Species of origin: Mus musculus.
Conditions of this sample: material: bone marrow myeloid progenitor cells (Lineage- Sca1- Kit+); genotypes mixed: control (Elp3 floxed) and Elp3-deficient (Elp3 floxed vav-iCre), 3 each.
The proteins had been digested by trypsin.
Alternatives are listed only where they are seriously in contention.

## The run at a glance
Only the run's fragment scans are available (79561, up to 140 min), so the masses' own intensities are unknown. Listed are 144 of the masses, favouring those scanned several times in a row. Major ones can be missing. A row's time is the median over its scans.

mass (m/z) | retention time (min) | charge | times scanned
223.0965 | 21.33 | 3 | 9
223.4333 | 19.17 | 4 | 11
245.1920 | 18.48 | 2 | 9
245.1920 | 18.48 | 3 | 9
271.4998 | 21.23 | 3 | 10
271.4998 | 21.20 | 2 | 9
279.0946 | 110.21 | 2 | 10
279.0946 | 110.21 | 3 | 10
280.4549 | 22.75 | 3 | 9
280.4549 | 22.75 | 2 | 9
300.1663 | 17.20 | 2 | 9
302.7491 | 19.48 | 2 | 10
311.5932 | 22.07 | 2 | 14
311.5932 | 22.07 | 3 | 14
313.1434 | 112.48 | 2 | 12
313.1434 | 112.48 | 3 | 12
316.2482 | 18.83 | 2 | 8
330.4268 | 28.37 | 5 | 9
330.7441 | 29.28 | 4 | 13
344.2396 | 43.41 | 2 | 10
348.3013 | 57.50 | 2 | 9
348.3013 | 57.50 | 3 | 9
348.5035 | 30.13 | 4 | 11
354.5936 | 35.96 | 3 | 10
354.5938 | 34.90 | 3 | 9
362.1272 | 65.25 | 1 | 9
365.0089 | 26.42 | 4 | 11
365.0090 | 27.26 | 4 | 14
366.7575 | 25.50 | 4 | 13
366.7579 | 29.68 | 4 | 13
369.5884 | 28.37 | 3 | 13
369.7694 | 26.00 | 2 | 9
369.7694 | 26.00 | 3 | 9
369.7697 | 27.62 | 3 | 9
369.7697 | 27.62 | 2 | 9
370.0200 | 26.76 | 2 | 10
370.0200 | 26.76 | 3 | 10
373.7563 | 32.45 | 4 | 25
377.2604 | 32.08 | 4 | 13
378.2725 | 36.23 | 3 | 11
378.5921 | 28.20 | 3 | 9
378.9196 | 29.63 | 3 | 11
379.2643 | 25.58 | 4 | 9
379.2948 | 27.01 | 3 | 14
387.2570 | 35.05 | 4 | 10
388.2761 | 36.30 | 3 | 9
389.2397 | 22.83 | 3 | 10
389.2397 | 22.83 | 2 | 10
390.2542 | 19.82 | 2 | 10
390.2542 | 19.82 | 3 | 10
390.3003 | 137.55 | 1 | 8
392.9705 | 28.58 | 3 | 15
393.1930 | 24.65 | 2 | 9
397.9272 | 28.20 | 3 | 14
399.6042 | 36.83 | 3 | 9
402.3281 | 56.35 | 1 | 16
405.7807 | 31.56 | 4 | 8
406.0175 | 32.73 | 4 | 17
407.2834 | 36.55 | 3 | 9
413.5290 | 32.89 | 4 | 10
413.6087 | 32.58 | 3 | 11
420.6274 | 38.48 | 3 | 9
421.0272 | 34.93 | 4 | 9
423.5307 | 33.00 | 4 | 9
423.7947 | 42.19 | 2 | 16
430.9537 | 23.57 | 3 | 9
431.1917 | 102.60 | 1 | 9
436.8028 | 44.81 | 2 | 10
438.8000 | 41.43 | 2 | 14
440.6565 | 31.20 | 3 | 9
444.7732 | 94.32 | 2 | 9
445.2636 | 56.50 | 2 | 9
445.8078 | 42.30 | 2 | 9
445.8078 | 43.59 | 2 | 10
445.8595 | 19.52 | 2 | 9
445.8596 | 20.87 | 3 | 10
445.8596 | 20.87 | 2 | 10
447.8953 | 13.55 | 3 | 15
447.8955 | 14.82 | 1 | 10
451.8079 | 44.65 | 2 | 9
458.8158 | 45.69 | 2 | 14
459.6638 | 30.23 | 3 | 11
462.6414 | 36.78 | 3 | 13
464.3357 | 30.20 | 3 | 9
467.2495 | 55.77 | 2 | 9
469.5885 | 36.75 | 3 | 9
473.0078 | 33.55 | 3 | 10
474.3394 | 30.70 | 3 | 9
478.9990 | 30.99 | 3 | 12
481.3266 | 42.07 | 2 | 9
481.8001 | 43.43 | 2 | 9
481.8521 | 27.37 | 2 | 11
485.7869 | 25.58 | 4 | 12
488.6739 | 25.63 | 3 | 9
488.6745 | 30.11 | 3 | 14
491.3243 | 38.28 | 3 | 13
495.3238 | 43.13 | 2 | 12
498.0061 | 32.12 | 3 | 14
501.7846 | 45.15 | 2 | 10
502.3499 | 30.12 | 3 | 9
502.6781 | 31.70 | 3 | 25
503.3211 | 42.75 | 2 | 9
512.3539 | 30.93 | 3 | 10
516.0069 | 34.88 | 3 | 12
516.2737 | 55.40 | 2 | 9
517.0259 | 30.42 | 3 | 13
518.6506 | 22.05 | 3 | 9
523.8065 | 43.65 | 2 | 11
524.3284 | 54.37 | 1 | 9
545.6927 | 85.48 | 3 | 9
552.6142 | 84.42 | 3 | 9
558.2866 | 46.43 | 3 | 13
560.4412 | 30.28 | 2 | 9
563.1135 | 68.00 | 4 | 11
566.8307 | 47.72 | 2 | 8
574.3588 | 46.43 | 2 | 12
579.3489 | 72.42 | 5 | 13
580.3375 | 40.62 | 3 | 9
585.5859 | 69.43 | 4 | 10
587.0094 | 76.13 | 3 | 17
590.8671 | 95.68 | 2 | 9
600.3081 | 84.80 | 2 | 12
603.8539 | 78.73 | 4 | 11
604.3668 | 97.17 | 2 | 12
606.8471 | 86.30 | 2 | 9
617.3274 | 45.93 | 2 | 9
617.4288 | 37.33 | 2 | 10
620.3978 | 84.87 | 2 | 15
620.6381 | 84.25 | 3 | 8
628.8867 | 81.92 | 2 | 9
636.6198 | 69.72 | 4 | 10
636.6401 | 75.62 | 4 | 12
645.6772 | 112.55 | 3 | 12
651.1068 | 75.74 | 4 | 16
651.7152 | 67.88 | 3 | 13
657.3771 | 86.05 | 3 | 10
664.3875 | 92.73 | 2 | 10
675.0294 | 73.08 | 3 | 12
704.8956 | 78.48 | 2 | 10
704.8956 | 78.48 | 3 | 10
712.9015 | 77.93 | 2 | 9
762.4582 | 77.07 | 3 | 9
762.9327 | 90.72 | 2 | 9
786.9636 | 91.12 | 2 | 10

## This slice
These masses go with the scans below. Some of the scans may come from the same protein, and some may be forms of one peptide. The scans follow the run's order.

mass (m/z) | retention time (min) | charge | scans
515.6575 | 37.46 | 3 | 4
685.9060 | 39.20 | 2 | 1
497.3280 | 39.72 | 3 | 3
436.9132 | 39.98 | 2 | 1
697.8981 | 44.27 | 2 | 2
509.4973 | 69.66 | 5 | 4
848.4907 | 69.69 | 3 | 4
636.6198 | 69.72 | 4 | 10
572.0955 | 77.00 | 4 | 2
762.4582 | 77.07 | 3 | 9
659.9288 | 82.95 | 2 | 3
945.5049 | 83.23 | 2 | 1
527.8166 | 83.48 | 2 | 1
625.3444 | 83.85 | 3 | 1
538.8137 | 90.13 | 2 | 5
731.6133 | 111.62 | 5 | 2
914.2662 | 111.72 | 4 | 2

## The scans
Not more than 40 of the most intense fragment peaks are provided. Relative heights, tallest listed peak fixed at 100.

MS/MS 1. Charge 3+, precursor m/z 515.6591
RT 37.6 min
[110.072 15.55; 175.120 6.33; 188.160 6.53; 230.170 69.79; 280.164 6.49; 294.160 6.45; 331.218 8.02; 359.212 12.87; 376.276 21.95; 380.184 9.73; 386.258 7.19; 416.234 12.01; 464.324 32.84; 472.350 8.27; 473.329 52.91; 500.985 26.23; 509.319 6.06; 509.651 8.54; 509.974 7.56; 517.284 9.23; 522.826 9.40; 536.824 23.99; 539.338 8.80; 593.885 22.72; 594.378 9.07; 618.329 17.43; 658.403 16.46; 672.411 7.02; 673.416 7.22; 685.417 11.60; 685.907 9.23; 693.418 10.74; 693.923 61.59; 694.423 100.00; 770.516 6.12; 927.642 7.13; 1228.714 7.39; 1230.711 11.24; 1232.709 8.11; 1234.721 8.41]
Proposed sequence: [+229.1629]-EGTTPK[+229.1629]PK[+229.1629] (99%)
Protein: Large ribosomal subunit protein eL37 (Rpl37, Q9D823)
Fragment annotation: 376.276 y1 +K[+229.1629], 473.329 y2 +P, 927.642 y4 +PK[+229.1629], 464.324 y4^2+, 593.885 y7^2+ +GTT, 359.212 b1 +[+229.1629]-E, 416.234 b2 +G, 517.284 b3 +T, 618.329 b4 +T, 536.824 b6^2+ +PK[+229.1629], 331.218 a1, 509.651 prec-18^3+, 230.170 whole tag

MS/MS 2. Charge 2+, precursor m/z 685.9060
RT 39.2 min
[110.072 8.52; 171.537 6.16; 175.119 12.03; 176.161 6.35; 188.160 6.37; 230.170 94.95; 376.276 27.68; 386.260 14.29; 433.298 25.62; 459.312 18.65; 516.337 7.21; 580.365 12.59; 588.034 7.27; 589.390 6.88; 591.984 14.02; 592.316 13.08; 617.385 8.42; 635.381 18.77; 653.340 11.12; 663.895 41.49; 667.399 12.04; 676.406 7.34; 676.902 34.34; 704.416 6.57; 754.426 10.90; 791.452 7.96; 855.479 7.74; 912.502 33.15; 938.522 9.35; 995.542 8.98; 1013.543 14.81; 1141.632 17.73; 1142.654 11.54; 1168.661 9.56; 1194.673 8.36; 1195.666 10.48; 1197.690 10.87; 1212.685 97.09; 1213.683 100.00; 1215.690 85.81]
Proposed sequence: TK[+229.1629]GTSSFGK[+229.1629] (99%)
Protein: Large ribosomal subunit protein eL37 (Rpl37, Q9D823)
Fragment annotation: 376.276 y1 +K[+229.1629], 433.298 y2 +G, 580.365 y3 +F, 667.399 y4 +S, 754.426 y5 +S, 855.479 y6 +T, 912.502 y7 +G, 635.381 y8^2+ +K[+229.1629], 459.312 b2 +TK[+229.1629], 516.337 b3 +G, 617.385 b4 +T, 704.416 b5 +S, 791.452 b6 +S, 938.522 b7 +F, 995.542 b8 +G, 589.390 a4, 676.902 prec-18^2+, 230.170 whole tag

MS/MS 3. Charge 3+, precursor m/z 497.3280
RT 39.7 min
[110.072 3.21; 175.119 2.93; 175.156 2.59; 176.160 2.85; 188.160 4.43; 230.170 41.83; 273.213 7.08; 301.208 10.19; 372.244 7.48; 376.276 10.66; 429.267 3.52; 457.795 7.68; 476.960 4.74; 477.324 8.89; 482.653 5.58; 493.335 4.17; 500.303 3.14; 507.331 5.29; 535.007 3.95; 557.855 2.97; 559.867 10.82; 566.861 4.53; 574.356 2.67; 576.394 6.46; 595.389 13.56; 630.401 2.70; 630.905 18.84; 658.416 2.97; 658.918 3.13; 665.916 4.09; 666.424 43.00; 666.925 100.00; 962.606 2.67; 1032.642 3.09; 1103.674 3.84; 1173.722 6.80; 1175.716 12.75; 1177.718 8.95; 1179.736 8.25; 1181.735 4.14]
Proposed sequence: [+229.1629]-AAGAGK[+229.1629]VTK[+229.1629] (99%)
Protein: Elongation factor 1-alpha 1 (Eef1a1, P10126)
Fragment annotation: 376.276 y1 +K[+229.1629], 477.324 y2 +T, 576.394 y3 +V, 559.867 y7^2+, 595.389 y8^2+ +A, 301.208 b1 +[+229.1629]-A, 372.244 b2 +A, 429.267 b3 +G, 500.303 b4 +A, 457.795 b6^2+ +GK[+229.1629], 507.331 b7^2+ +V, 557.855 b8^2+ +T, 273.213 a1, 230.170 whole tag

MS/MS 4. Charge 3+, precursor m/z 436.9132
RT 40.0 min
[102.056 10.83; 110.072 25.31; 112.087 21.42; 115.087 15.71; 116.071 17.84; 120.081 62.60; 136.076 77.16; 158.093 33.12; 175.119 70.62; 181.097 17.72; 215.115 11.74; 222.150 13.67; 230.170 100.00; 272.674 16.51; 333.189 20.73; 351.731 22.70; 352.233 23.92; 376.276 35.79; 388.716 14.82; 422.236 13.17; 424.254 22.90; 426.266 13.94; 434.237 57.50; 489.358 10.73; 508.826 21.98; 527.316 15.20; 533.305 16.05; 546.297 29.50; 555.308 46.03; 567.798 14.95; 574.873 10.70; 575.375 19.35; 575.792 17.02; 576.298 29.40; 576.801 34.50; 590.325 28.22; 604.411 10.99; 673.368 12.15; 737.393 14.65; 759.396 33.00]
Proposed sequence: [+229.1629]-GREFGVTTGR (99%)
Protein: Adenylosuccinate synthetase isozyme 2 (Adss2, P46664)
Fragment annotation: 175.119 y1 +R, 333.189 y3 +TG, 434.237 y4 +T, 533.305 y5 +V, 590.325 y6 +G, 737.393 y7 +F, 222.150 b2^2+ +[+229.1629]-GR, 388.716 b5^2+ +EFG, 158.093 y1-17, 215.115 y2-17, 426.266 b2-17, 555.308 b3-17, 759.396 b5-17, 102.056 imm. E, 112.087 imm. R-17, 120.081 imm. F, 230.170 whole tag

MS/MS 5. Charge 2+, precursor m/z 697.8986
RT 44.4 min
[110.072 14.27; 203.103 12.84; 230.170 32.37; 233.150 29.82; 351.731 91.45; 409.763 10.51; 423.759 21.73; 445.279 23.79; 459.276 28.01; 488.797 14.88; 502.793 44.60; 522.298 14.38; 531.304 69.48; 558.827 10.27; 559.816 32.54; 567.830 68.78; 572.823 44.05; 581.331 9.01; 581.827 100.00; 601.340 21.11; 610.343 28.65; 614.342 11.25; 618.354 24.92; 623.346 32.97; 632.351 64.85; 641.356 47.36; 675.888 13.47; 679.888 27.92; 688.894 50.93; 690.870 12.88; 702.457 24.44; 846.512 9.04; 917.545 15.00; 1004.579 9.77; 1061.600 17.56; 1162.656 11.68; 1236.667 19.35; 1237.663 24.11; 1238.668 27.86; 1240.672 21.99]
Proposed sequence: [+229.1629]-K[+229.1629]DGSASGTTL (99%)
Protein: Elongation factor 1-alpha 1 (Eef1a1, P10126)
Fragment annotation: 233.150 y2 +TL, 702.457 b2 +[+229.1629]-K[+229.1629]D, 846.512 b4 +GS, 917.545 b5 +A, 459.276 b5^2+, 1004.579 b6 +S, 502.793 b6^2+, 1061.600 b7 +G, 531.304 b7^2+, 1162.656 b8 +T, 581.827 b8^2+, 632.351 b9^2+ +T, 522.298 b7-18^2+, 572.823 b8-18^2+, 623.346 b9-18^2+, 688.894 prec-18^2+, 203.103 int(TT), 230.170 whole tag

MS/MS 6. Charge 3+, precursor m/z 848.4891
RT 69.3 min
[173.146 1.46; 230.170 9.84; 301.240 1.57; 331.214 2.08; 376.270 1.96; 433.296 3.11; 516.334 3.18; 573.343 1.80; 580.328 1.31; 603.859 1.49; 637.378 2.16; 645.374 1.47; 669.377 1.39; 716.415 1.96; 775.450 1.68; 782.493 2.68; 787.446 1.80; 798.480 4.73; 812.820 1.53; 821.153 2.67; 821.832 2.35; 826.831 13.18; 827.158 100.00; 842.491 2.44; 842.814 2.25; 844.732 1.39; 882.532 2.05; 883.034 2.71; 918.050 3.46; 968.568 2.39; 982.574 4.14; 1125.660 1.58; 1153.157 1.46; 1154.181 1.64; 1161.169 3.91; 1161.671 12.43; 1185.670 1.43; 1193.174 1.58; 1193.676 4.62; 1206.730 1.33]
Proposed sequence: [+229.1629]-TIEK[+229.1629]FEK[+229.1629]EAAEM[+15.9949]GK[+229.1629] (90%)
Protein: Elongation factor 1-alpha 1 (Eef1a1, P10126) (or a close relative)
Fragment annotation: 376.270 y1 +K[+229.1629], 433.296 y2 +G, 580.328 y3 +M[+15.9949], 669.377 y8^2+, 331.214 b1 +[+229.1629]-T, 573.343 b3 +IE, 1206.730 b6 +K[+229.1629]FE, 603.859 b6^2+, 782.493 b7^2+ +K[+229.1629], 882.532 b9^2+ +EA, 918.050 b10^2+ +A, 982.574 b11^2+ +E, 516.334 y3-64, 645.374 y4-64, 716.415 y5-64, 787.446 y6-64, 637.378 y8-64^2+, 827.158 prec-64^3+, 842.491 prec-18^3+, 842.814 prec-17^3+, 230.170 whole tag, 883.034 b9^2+ isotope

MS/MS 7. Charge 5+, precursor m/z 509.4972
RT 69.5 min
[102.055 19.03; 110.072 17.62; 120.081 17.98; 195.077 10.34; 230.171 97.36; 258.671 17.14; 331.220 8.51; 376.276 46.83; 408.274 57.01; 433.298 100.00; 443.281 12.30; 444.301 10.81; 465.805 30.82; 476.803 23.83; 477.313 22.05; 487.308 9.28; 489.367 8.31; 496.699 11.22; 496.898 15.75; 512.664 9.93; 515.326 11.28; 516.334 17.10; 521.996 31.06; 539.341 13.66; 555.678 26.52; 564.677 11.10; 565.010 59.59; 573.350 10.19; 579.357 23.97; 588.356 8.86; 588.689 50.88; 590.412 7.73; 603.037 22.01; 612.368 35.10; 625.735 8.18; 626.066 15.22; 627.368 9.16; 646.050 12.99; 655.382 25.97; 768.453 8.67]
The same neutral mass as scan 6, in a different charge state and at about the same time. The peaks in common include scan 6's b1, b3, y1 and y2.
Proposed sequence: [+229.1629]-TIEK[+229.1629]FEK[+229.1629]EAAEM[+15.9949]GK[+229.1629] (99%)
Protein: Elongation factor 1-alpha 1 (Eef1a1, P10126) (or a close relative)
Fragment annotation: 376.276 y1 +K[+229.1629], 433.298 y2 +G, 331.220 b1 +[+229.1629]-T, 444.301 b2 +I, 573.350 b3 +E, 465.805 b4^2+ +K[+229.1629], 539.341 b5^2+ +F, 521.996 b7^3+ +EK[+229.1629], 565.010 b8^3+ +E, 588.689 b9^3+ +A, 612.368 b10^3+ +A, 655.382 b11^3+ +E, 516.334 y3-64, 496.699 prec-64^5+, 487.308 int(EK[+229.1629]), 102.055 imm. E, 120.081 imm. F, 230.171 whole tag, 496.898 prec-64^5+ isotope

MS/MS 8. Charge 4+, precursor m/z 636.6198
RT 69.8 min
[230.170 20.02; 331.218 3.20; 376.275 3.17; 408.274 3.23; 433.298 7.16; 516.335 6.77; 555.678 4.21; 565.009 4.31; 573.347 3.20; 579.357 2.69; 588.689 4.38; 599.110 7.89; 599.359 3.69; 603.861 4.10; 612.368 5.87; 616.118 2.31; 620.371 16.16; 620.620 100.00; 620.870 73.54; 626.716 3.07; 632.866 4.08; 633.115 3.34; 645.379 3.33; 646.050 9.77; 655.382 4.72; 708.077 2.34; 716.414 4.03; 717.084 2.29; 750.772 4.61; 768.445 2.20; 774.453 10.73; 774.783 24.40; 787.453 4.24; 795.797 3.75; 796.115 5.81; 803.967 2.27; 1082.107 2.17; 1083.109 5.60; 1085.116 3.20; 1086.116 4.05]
The same neutral mass as scan 7, at another charge and at about the same time. The peaks in common include scan 7's b1, b3, b8^3+, b9^3+, b10^3+, b11^3+, y1 and y2.
Proposed sequence: [+229.1629]-TIEK[+229.1629]FEK[+229.1629]EAAEM[+15.9949]GK[+229.1629] (90%)
Protein: Elongation factor 1-alpha 1 (Eef1a1, P10126) (or a close relative)
Fragment annotation: 376.275 y1 +K[+229.1629], 433.298 y2 +G, 331.218 b1 +[+229.1629]-T, 573.347 b3 +IE, 603.861 b6^2+ +K[+229.1629]FE, 565.009 b8^3+ +K[+229.1629]E, 588.689 b9^3+ +A, 612.368 b10^3+ +A, 655.382 b11^3+ +E, 516.335 y3-64, 645.379 y4-64, 716.414 y5-64, 787.453 y6-64, 620.620 prec-64^4+, 230.170 whole tag, 620.870 prec-64^4+ isotope

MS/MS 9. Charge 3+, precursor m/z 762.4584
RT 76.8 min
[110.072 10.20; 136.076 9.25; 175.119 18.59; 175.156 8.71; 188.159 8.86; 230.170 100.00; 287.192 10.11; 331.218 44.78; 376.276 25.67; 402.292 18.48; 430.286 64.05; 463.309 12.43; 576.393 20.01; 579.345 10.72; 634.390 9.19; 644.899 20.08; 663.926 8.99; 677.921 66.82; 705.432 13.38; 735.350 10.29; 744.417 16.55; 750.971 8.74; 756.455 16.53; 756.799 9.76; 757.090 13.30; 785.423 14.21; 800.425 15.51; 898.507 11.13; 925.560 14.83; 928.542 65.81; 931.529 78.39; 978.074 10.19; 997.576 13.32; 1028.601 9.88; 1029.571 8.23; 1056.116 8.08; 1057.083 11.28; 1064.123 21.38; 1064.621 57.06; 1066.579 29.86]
Proposed sequence: [+229.1629]-TVPEELVK[+229.1629]PEELSK[+229.1629] (99%)
Protein: Pre-mRNA-processing factor 19 (Prpf19, Q99KP6)
Fragment annotation: 376.276 y1 +K[+229.1629], 463.309 y2 +S, 576.393 y3 +L, 705.432 y4 +E, 931.529 y6 +PE, 644.899 y7^2+ +K[+229.1629], 750.971 y9^2+ +LV, 928.542 y12^2+ +PEE, 978.074 y13^2+ +V, 331.218 b1 +[+229.1629]-T, 430.286 b2 +V, 785.423 b5 +PEE, 898.507 b6 +L, 997.576 b7 +V, 677.921 b8^2+ +K[+229.1629], 402.292 a2, 756.455 prec-18^3+, 925.560 int(PEELVK[+229.1629]), 230.170 whole tag

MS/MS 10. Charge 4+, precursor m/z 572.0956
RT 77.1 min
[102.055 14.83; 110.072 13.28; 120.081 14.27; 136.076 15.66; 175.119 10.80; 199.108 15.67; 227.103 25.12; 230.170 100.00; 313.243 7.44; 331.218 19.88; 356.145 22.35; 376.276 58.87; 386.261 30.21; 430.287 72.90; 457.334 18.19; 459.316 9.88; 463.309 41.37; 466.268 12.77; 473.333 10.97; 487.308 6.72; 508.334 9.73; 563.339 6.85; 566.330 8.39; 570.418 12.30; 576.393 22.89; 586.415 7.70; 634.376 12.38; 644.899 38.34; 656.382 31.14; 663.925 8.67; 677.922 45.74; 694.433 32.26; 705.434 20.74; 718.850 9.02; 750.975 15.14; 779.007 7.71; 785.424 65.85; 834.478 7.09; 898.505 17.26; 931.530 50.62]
The same neutral mass as scan 9, at another charge and at about the same time. Shared peaks include scan 9's b8^2+, y1, y2, y3, y4, y6, y7^2+ and y9^2+.
Proposed sequence: [+229.1629]-TVPEELVK[+229.1629]PEELSK[+229.1629] (99%)
Protein: Pre-mRNA-processing factor 19 (Prpf19, Q99KP6)
Fragment annotation: 376.276 y1 +K[+229.1629], 463.309 y2 +S, 576.393 y3 +L, 705.434 y4 +E, 834.478 y5 +E, 931.530 y6 +P, 466.268 y6^2+, 644.899 y7^2+ +K[+229.1629], 694.433 y8^2+ +V, 750.975 y9^2+ +L, 331.218 b1 +[+229.1629]-T, 430.287 b2 +V, 656.382 b4 +PE, 785.424 b5 +E, 898.505 b6 +L, 677.922 b8^2+ +VK[+229.1629], 199.108 int(PE-28), 227.103 int(PE), 356.145 int(PEE), 457.334 int(VK[+229.1629]), 570.418 int(LVK[+229.1629]), 102.055 imm. E, 230.170 whole tag

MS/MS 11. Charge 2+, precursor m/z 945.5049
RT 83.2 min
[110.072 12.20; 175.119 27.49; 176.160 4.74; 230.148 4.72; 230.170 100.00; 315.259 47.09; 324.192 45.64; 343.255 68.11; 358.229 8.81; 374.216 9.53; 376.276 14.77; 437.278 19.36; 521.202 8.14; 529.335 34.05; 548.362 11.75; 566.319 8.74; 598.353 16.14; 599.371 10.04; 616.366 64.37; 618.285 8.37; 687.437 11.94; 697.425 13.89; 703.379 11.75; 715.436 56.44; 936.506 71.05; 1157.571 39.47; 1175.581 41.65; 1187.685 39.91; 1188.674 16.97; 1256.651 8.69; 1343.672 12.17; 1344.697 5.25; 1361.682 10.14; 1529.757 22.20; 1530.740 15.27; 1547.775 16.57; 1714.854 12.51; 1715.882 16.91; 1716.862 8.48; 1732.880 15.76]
Proposed sequence: [+229.1629]-IWSVP[+15.9949]NTSC[+57.0215]VQVVR (35%)
Protein: Pre-mRNA-processing factor 19 (Prpf19, Q99KP6), if the peptide is right
Fragment annotation: 175.119 y1 +R, 1175.581 y10, 1361.682 y12 +SV, 1547.775 y13 +W, 343.255 b1 +[+229.1629]-I, 529.335 b2 +W, 616.366 b3 +S, 715.436 b4 +V, 1157.571 y10-18, 1256.651 y11-18, 1343.672 y12-18, 1529.757 y13-18, 1530.740 y13-17, 598.353 b3-18, 697.425 b4-18, 315.259 a1, 687.437 a4, 936.506 prec-18^2+, 230.170 whole tag

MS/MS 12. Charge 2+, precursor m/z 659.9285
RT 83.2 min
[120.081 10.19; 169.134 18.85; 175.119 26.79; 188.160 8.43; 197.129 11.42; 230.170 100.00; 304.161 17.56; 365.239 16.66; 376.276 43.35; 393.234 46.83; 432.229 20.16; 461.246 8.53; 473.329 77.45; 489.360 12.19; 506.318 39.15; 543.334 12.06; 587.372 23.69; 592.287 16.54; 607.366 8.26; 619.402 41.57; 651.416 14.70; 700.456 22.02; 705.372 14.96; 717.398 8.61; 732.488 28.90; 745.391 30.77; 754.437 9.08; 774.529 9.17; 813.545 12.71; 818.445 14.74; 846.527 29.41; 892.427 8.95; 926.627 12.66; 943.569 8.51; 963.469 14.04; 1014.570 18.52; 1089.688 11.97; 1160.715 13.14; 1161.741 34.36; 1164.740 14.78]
Proposed sequence: [+229.1629]-YLLLNPK[+229.1629] (95%)
Protein: Transcription elongation regulator 1 (Tcerg1, Q8CGF7)
Fragment annotation: 376.276 y1 +K[+229.1629], 473.329 y2 +P, 587.372 y3 +N, 700.456 y4 +L, 813.545 y5 +L, 926.627 y6 +L, 393.234 b1 +[+229.1629]-Y, 506.318 b2 +L, 619.402 b3 +L, 732.488 b4 +L, 846.527 b5 +N, 365.239 a1, 651.416 prec-17^2+, 230.170 whole tag

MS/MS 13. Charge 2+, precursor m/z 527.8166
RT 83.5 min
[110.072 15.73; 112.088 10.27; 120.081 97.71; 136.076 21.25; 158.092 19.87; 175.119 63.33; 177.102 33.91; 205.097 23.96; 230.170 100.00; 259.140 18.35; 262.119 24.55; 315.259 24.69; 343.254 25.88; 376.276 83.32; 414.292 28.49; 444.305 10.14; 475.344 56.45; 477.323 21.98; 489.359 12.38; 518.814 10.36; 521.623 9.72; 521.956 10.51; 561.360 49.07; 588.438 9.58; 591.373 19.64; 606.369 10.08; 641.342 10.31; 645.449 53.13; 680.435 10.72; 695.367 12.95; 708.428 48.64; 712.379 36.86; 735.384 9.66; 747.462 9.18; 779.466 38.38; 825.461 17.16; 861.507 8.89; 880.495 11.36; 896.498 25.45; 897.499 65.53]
Proposed sequence: [+229.1629]-IAFFATR (99%)
Protein: Histone-lysine N-methyltransferase SUV39H1 (Suv39h1, O54864)
Fragment annotation: 175.119 y1 +R, 641.342 y5, 712.379 y6 +A, 343.254 b1 +[+229.1629]-I, 414.292 b2 +A, 561.360 b3 +F, 708.428 b4 +F, 779.466 b5 +A, 158.092 y1-17, 259.140 y2-17, 315.259 a1, 680.435 a4, 518.814 prec-18^2+, 112.088 imm. R-17, 120.081 imm. F, 230.170 whole tag

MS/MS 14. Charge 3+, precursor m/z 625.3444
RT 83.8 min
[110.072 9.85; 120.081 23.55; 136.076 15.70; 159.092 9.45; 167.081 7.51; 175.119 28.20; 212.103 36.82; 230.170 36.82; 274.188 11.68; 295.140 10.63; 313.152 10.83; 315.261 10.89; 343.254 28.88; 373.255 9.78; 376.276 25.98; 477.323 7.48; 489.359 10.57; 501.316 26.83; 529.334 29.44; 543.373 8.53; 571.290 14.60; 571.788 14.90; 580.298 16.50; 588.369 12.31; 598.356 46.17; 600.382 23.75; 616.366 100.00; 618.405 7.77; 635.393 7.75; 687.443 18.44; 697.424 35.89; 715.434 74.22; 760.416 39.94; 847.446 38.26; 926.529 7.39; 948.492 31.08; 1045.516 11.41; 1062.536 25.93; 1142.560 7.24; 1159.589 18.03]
Proposed sequence: [+229.1629]-IWSVPNTSC[+57.0215]VQVVR (99%)
Protein: Pre-mRNA-processing factor 19 (Prpf19, Q99KP6)
Fragment annotation: 175.119 y1 +R, 274.188 y2 +V, 373.255 y3 +V, 501.316 y4 +Q, 600.382 y5 +V, 760.416 y6 +C[+57.0215], 847.446 y7 +S, 948.492 y8 +T, 1062.536 y9 +N, 1159.589 y10 +P, 580.298 y10^2+, 343.254 b1 +[+229.1629]-I, 529.334 b2 +W, 616.366 b3 +S, 715.434 b4 +V, 926.529 b6 +PN, 1045.516 y9-17, 1142.560 y10-17, 571.290 y10-18^2+, 571.788 y10-17^2+, 598.356 b3-18, 697.424 b4-18, 315.261 a1, 588.369 a3, 687.443 a4, 212.103 int(PN), 295.140 int(PNT-18), 313.152 int(PNT), 159.092 imm. W, 230.170 whole tag

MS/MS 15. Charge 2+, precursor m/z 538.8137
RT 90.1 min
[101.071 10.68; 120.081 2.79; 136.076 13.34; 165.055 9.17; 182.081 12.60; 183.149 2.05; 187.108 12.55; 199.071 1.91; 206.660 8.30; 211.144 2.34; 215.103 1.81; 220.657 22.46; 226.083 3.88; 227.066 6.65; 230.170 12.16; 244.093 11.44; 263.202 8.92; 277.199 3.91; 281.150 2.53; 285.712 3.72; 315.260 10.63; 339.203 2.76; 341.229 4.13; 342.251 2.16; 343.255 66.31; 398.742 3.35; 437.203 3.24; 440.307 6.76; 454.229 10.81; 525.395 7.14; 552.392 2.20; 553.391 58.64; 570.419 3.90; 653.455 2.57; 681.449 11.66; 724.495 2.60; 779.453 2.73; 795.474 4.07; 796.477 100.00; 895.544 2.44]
Proposed sequence: [+229.1629]-LPLQDVY (99%)
Protein: Elongation factor 1-alpha 1 (Eef1a1, P10126) (or a close relative)
Fragment annotation: 182.081 y1 +Y, 281.150 y2 +V, 343.255 b1 +[+229.1629]-L, 440.307 b2 +P, 553.391 b3 +L, 681.449 b4 +Q, 796.477 b5 +D, 895.544 b6 +V, 779.453 b5-17, 315.260 a1, 525.395 a3, 653.455 a4, 183.149 int(PL-28), 187.108 int(DV-28), 211.144 int(PL), 215.103 int(DV), 244.093 int(QD), 339.203 int(PLQ), 454.229 int(PLQD), 101.071 imm. Q, 136.076 imm. Y, 230.170 whole tag

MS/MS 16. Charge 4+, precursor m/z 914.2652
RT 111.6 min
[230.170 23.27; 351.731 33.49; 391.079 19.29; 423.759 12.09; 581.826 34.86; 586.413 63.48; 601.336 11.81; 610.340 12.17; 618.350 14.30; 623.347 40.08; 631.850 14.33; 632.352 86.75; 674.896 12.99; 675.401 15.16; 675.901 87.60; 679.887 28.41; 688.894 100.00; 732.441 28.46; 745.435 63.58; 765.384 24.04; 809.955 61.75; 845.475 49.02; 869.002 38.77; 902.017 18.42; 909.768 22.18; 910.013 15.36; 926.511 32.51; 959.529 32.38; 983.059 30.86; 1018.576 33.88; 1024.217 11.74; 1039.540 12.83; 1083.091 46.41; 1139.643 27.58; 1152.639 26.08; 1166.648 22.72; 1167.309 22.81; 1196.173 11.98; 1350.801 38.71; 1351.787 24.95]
Proposed sequence: [+229.1629]-K[+229.1629]DGSASGTTLLEALDC[+57.0215]ILPPTRPTDK[+229.1629]PL (99%)
Protein: Elongation factor 1-alpha 1 (Eef1a1, P10126)
Fragment annotation: 586.413 y3 +K[+229.1629]PL, 1350.801 y10, 675.901 y10^2+, 732.441 y11^2+ +L, 869.002 y13^2+ +C[+57.0215]I, 926.511 y14^2+ +D, 983.059 y15^2+ +L, 1018.576 y16^2+ +A, 1083.091 y17^2+ +E, 1139.643 y18^2+ +L, 1196.173 y19^2+ +L, 351.731 b2^2+ +[+229.1629]-K[+229.1629]D, 423.759 b4^2+ +GS, 581.826 b8^2+, 632.352 b9^2+ +T, 688.894 b10^2+ +L, 745.435 b11^2+ +L, 809.955 b12^2+ +E, 845.475 b13^2+ +A, 902.017 b14^2+ +L, 959.529 b15^2+ +D, 1039.540 b16^2+ +C[+57.0215], 1152.639 b18^2+ +IL, 623.347 b9-18^2+, 679.887 b10-18^2+, 909.768 prec-18^4+, 910.013 prec-17^4+, 230.170 whole tag

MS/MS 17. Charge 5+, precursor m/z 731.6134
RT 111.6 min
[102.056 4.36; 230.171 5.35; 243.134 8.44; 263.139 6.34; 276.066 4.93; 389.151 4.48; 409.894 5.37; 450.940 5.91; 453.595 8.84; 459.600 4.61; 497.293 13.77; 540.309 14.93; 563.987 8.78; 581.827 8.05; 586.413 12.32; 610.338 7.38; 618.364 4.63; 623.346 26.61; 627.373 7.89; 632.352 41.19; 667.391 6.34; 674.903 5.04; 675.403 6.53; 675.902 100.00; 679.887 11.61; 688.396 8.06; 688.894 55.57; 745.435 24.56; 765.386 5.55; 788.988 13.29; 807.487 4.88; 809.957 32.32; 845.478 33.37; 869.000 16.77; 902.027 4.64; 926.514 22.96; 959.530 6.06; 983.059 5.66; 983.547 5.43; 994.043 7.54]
The same neutral mass as scan 16, in a different charge state and at about the same time. Recurring here: that scan's b12^2+, b13^2+, b15^2+, y3, y10^2+, y13^2+, y14^2+ and y15^2+.
Proposed sequence: [+229.1629]-K[+229.1629]DGSASGTTLLEALDC[+57.0215]ILPPTRPTDK[+229.1629]PL (90%)
Protein: Elongation factor 1-alpha 1 (Eef1a1, P10126)
Fragment annotation: 586.413 y3 +K[+229.1629]PL, 627.373 y9^2+, 675.902 y10^2+ +P, 450.940 y10^3+, 788.988 y12^2+ +IL, 869.000 y13^2+ +C[+57.0215], 926.514 y14^2+ +D, 983.059 y15^2+ +L, 581.827 b8^2+, 632.352 b9^2+ +T, 688.894 b10^2+ +L, 745.435 b11^2+ +L, 809.957 b12^2+ +E, 845.478 b13^2+ +A, 959.530 b15^2+ +LD, 618.364 y9-18^2+, 667.391 y10-17^2+, 623.346 b9-18^2+, 679.887 b10-18^2+, 243.134 int(LE), 276.066 int(DC[+57.0215]), 389.151 int(LDC[+57.0215]), 102.056 imm. E, 230.171 whole tag

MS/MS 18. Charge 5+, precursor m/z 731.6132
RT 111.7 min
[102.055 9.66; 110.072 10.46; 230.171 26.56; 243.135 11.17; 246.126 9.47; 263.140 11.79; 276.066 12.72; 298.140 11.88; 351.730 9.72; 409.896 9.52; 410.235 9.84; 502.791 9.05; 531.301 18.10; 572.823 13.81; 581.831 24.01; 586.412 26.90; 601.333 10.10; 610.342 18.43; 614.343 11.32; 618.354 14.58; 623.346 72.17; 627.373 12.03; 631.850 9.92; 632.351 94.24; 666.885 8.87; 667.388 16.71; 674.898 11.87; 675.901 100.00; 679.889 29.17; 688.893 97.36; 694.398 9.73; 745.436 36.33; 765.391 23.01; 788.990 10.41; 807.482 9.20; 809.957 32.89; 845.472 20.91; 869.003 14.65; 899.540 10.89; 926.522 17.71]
Same precursor as scan 17 and at about the same time. The peaks in common include that scan's b12^2+, b13^2+, y3, y9^2+, y10^2+, y12^2+, y13^2+ and y14^2+.
Proposed sequence: [+229.1629]-K[+229.1629]DGSASGTTLLEALDC[+57.0215]ILPPTRPTDK[+229.1629]PL (99%)
Protein: Elongation factor 1-alpha 1 (Eef1a1, P10126)
Fragment annotation: 586.412 y3 +K[+229.1629]PL, 899.540 y6 +PTD, 627.373 y9^2+ +PTR, 675.901 y10^2+ +P, 788.990 y12^2+ +IL, 869.003 y13^2+ +C[+57.0215], 926.522 y14^2+ +D, 351.730 b2^2+ +[+229.1629]-K[+229.1629]D, 502.791 b6^2+, 531.301 b7^2+ +G, 581.831 b8^2+ +T, 632.351 b9^2+ +T, 688.893 b10^2+ +L, 745.436 b11^2+ +L, 809.957 b12^2+ +E, 845.472 b13^2+ +A, 666.885 y10-18^2+, 667.388 y10-17^2+, 572.823 b8-18^2+, 623.346 b9-18^2+, 679.889 b10-18^2+, 243.135 int(LE), 276.066 int(DC[+57.0215]), 102.055 imm. E, 230.171 whole tag

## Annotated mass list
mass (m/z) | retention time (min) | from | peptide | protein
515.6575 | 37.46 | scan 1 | [+229.1629]-EGTTPK[+229.1629]PK[+229.1629] | Rpl37
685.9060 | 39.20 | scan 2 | TK[+229.1629]GTSSFGK[+229.1629] | Rpl37
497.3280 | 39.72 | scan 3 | [+229.1629]-AAGAGK[+229.1629]VTK[+229.1629] | Eef1a1
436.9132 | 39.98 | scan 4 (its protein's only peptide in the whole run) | [+229.1629]-GREFGVTTGR | Adss2 (rests on one peptide)
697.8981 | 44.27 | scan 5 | [+229.1629]-K[+229.1629]DGSASGTTL | Eef1a1
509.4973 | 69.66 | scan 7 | [+229.1629]-TIEK[+229.1629]FEK[+229.1629]EAAEM[+15.9949]GK[+229.1629] | Eef1a1 (or a close relative)
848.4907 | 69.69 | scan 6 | [+229.1629]-TIEK[+229.1629]FEK[+229.1629]EAAEM[+15.9949]GK[+229.1629] | Eef1a1 (or a close relative)
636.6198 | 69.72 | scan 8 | [+229.1629]-TIEK[+229.1629]FEK[+229.1629]EAAEM[+15.9949]GK[+229.1629] | Eef1a1 (or a close relative)
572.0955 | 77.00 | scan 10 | [+229.1629]-TVPEELVK[+229.1629]PEELSK[+229.1629] | Prpf19
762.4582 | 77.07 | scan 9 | [+229.1629]-TVPEELVK[+229.1629]PEELSK[+229.1629] | Prpf19
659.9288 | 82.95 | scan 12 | [+229.1629]-YLLLNPK[+229.1629] | Tcerg1
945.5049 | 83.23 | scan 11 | [+229.1629]-IWSVP[+15.9949]NTSC[+57.0215]VQVVR (only a guess) | Prpf19, if the peptide is right
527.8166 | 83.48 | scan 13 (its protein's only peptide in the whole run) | [+229.1629]-IAFFATR | Suv39h1 (rests on one peptide)
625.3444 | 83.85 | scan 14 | [+229.1629]-IWSVPNTSC[+57.0215]VQVVR | Prpf19
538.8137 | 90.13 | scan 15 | [+229.1629]-LPLQDVY | Eef1a1 (or a close relative)
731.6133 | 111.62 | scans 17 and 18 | [+229.1629]-K[+229.1629]DGSASGTTLLEALDC[+57.0215]ILPPTRPTDK[+229.1629]PL | Eef1a1
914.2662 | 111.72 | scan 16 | [+229.1629]-K[+229.1629]DGSASGTTLLEALDC[+57.0215]ILPPTRPTDK[+229.1629]PL | Eef1a1

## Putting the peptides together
- Scans 1 and 2: 2 peptides of Large ribosomal subunit protein eL37 (Rpl37, Q9D823). These scans cover residues 2-10 and 80-87 of its 97 residues.
- Scans 3, 5, 6, 7, 8, 15, 16, 17 and 18: 5 peptides of Elongation factor 1-alpha 1 (Eef1a1, P10126). These scans cover residues 38-51, 219-246, 248-254 and 445-453 of its 462 residues. 2 of the peptides could also come from a close relative.
- Scans 9, 10 and 14: 2 peptides of Pre-mRNA-processing factor 19 (Prpf19, Q99KP6). These scans cover residues 193-206 and 290-303 of its 504 residues. Scan 11 may belong here too.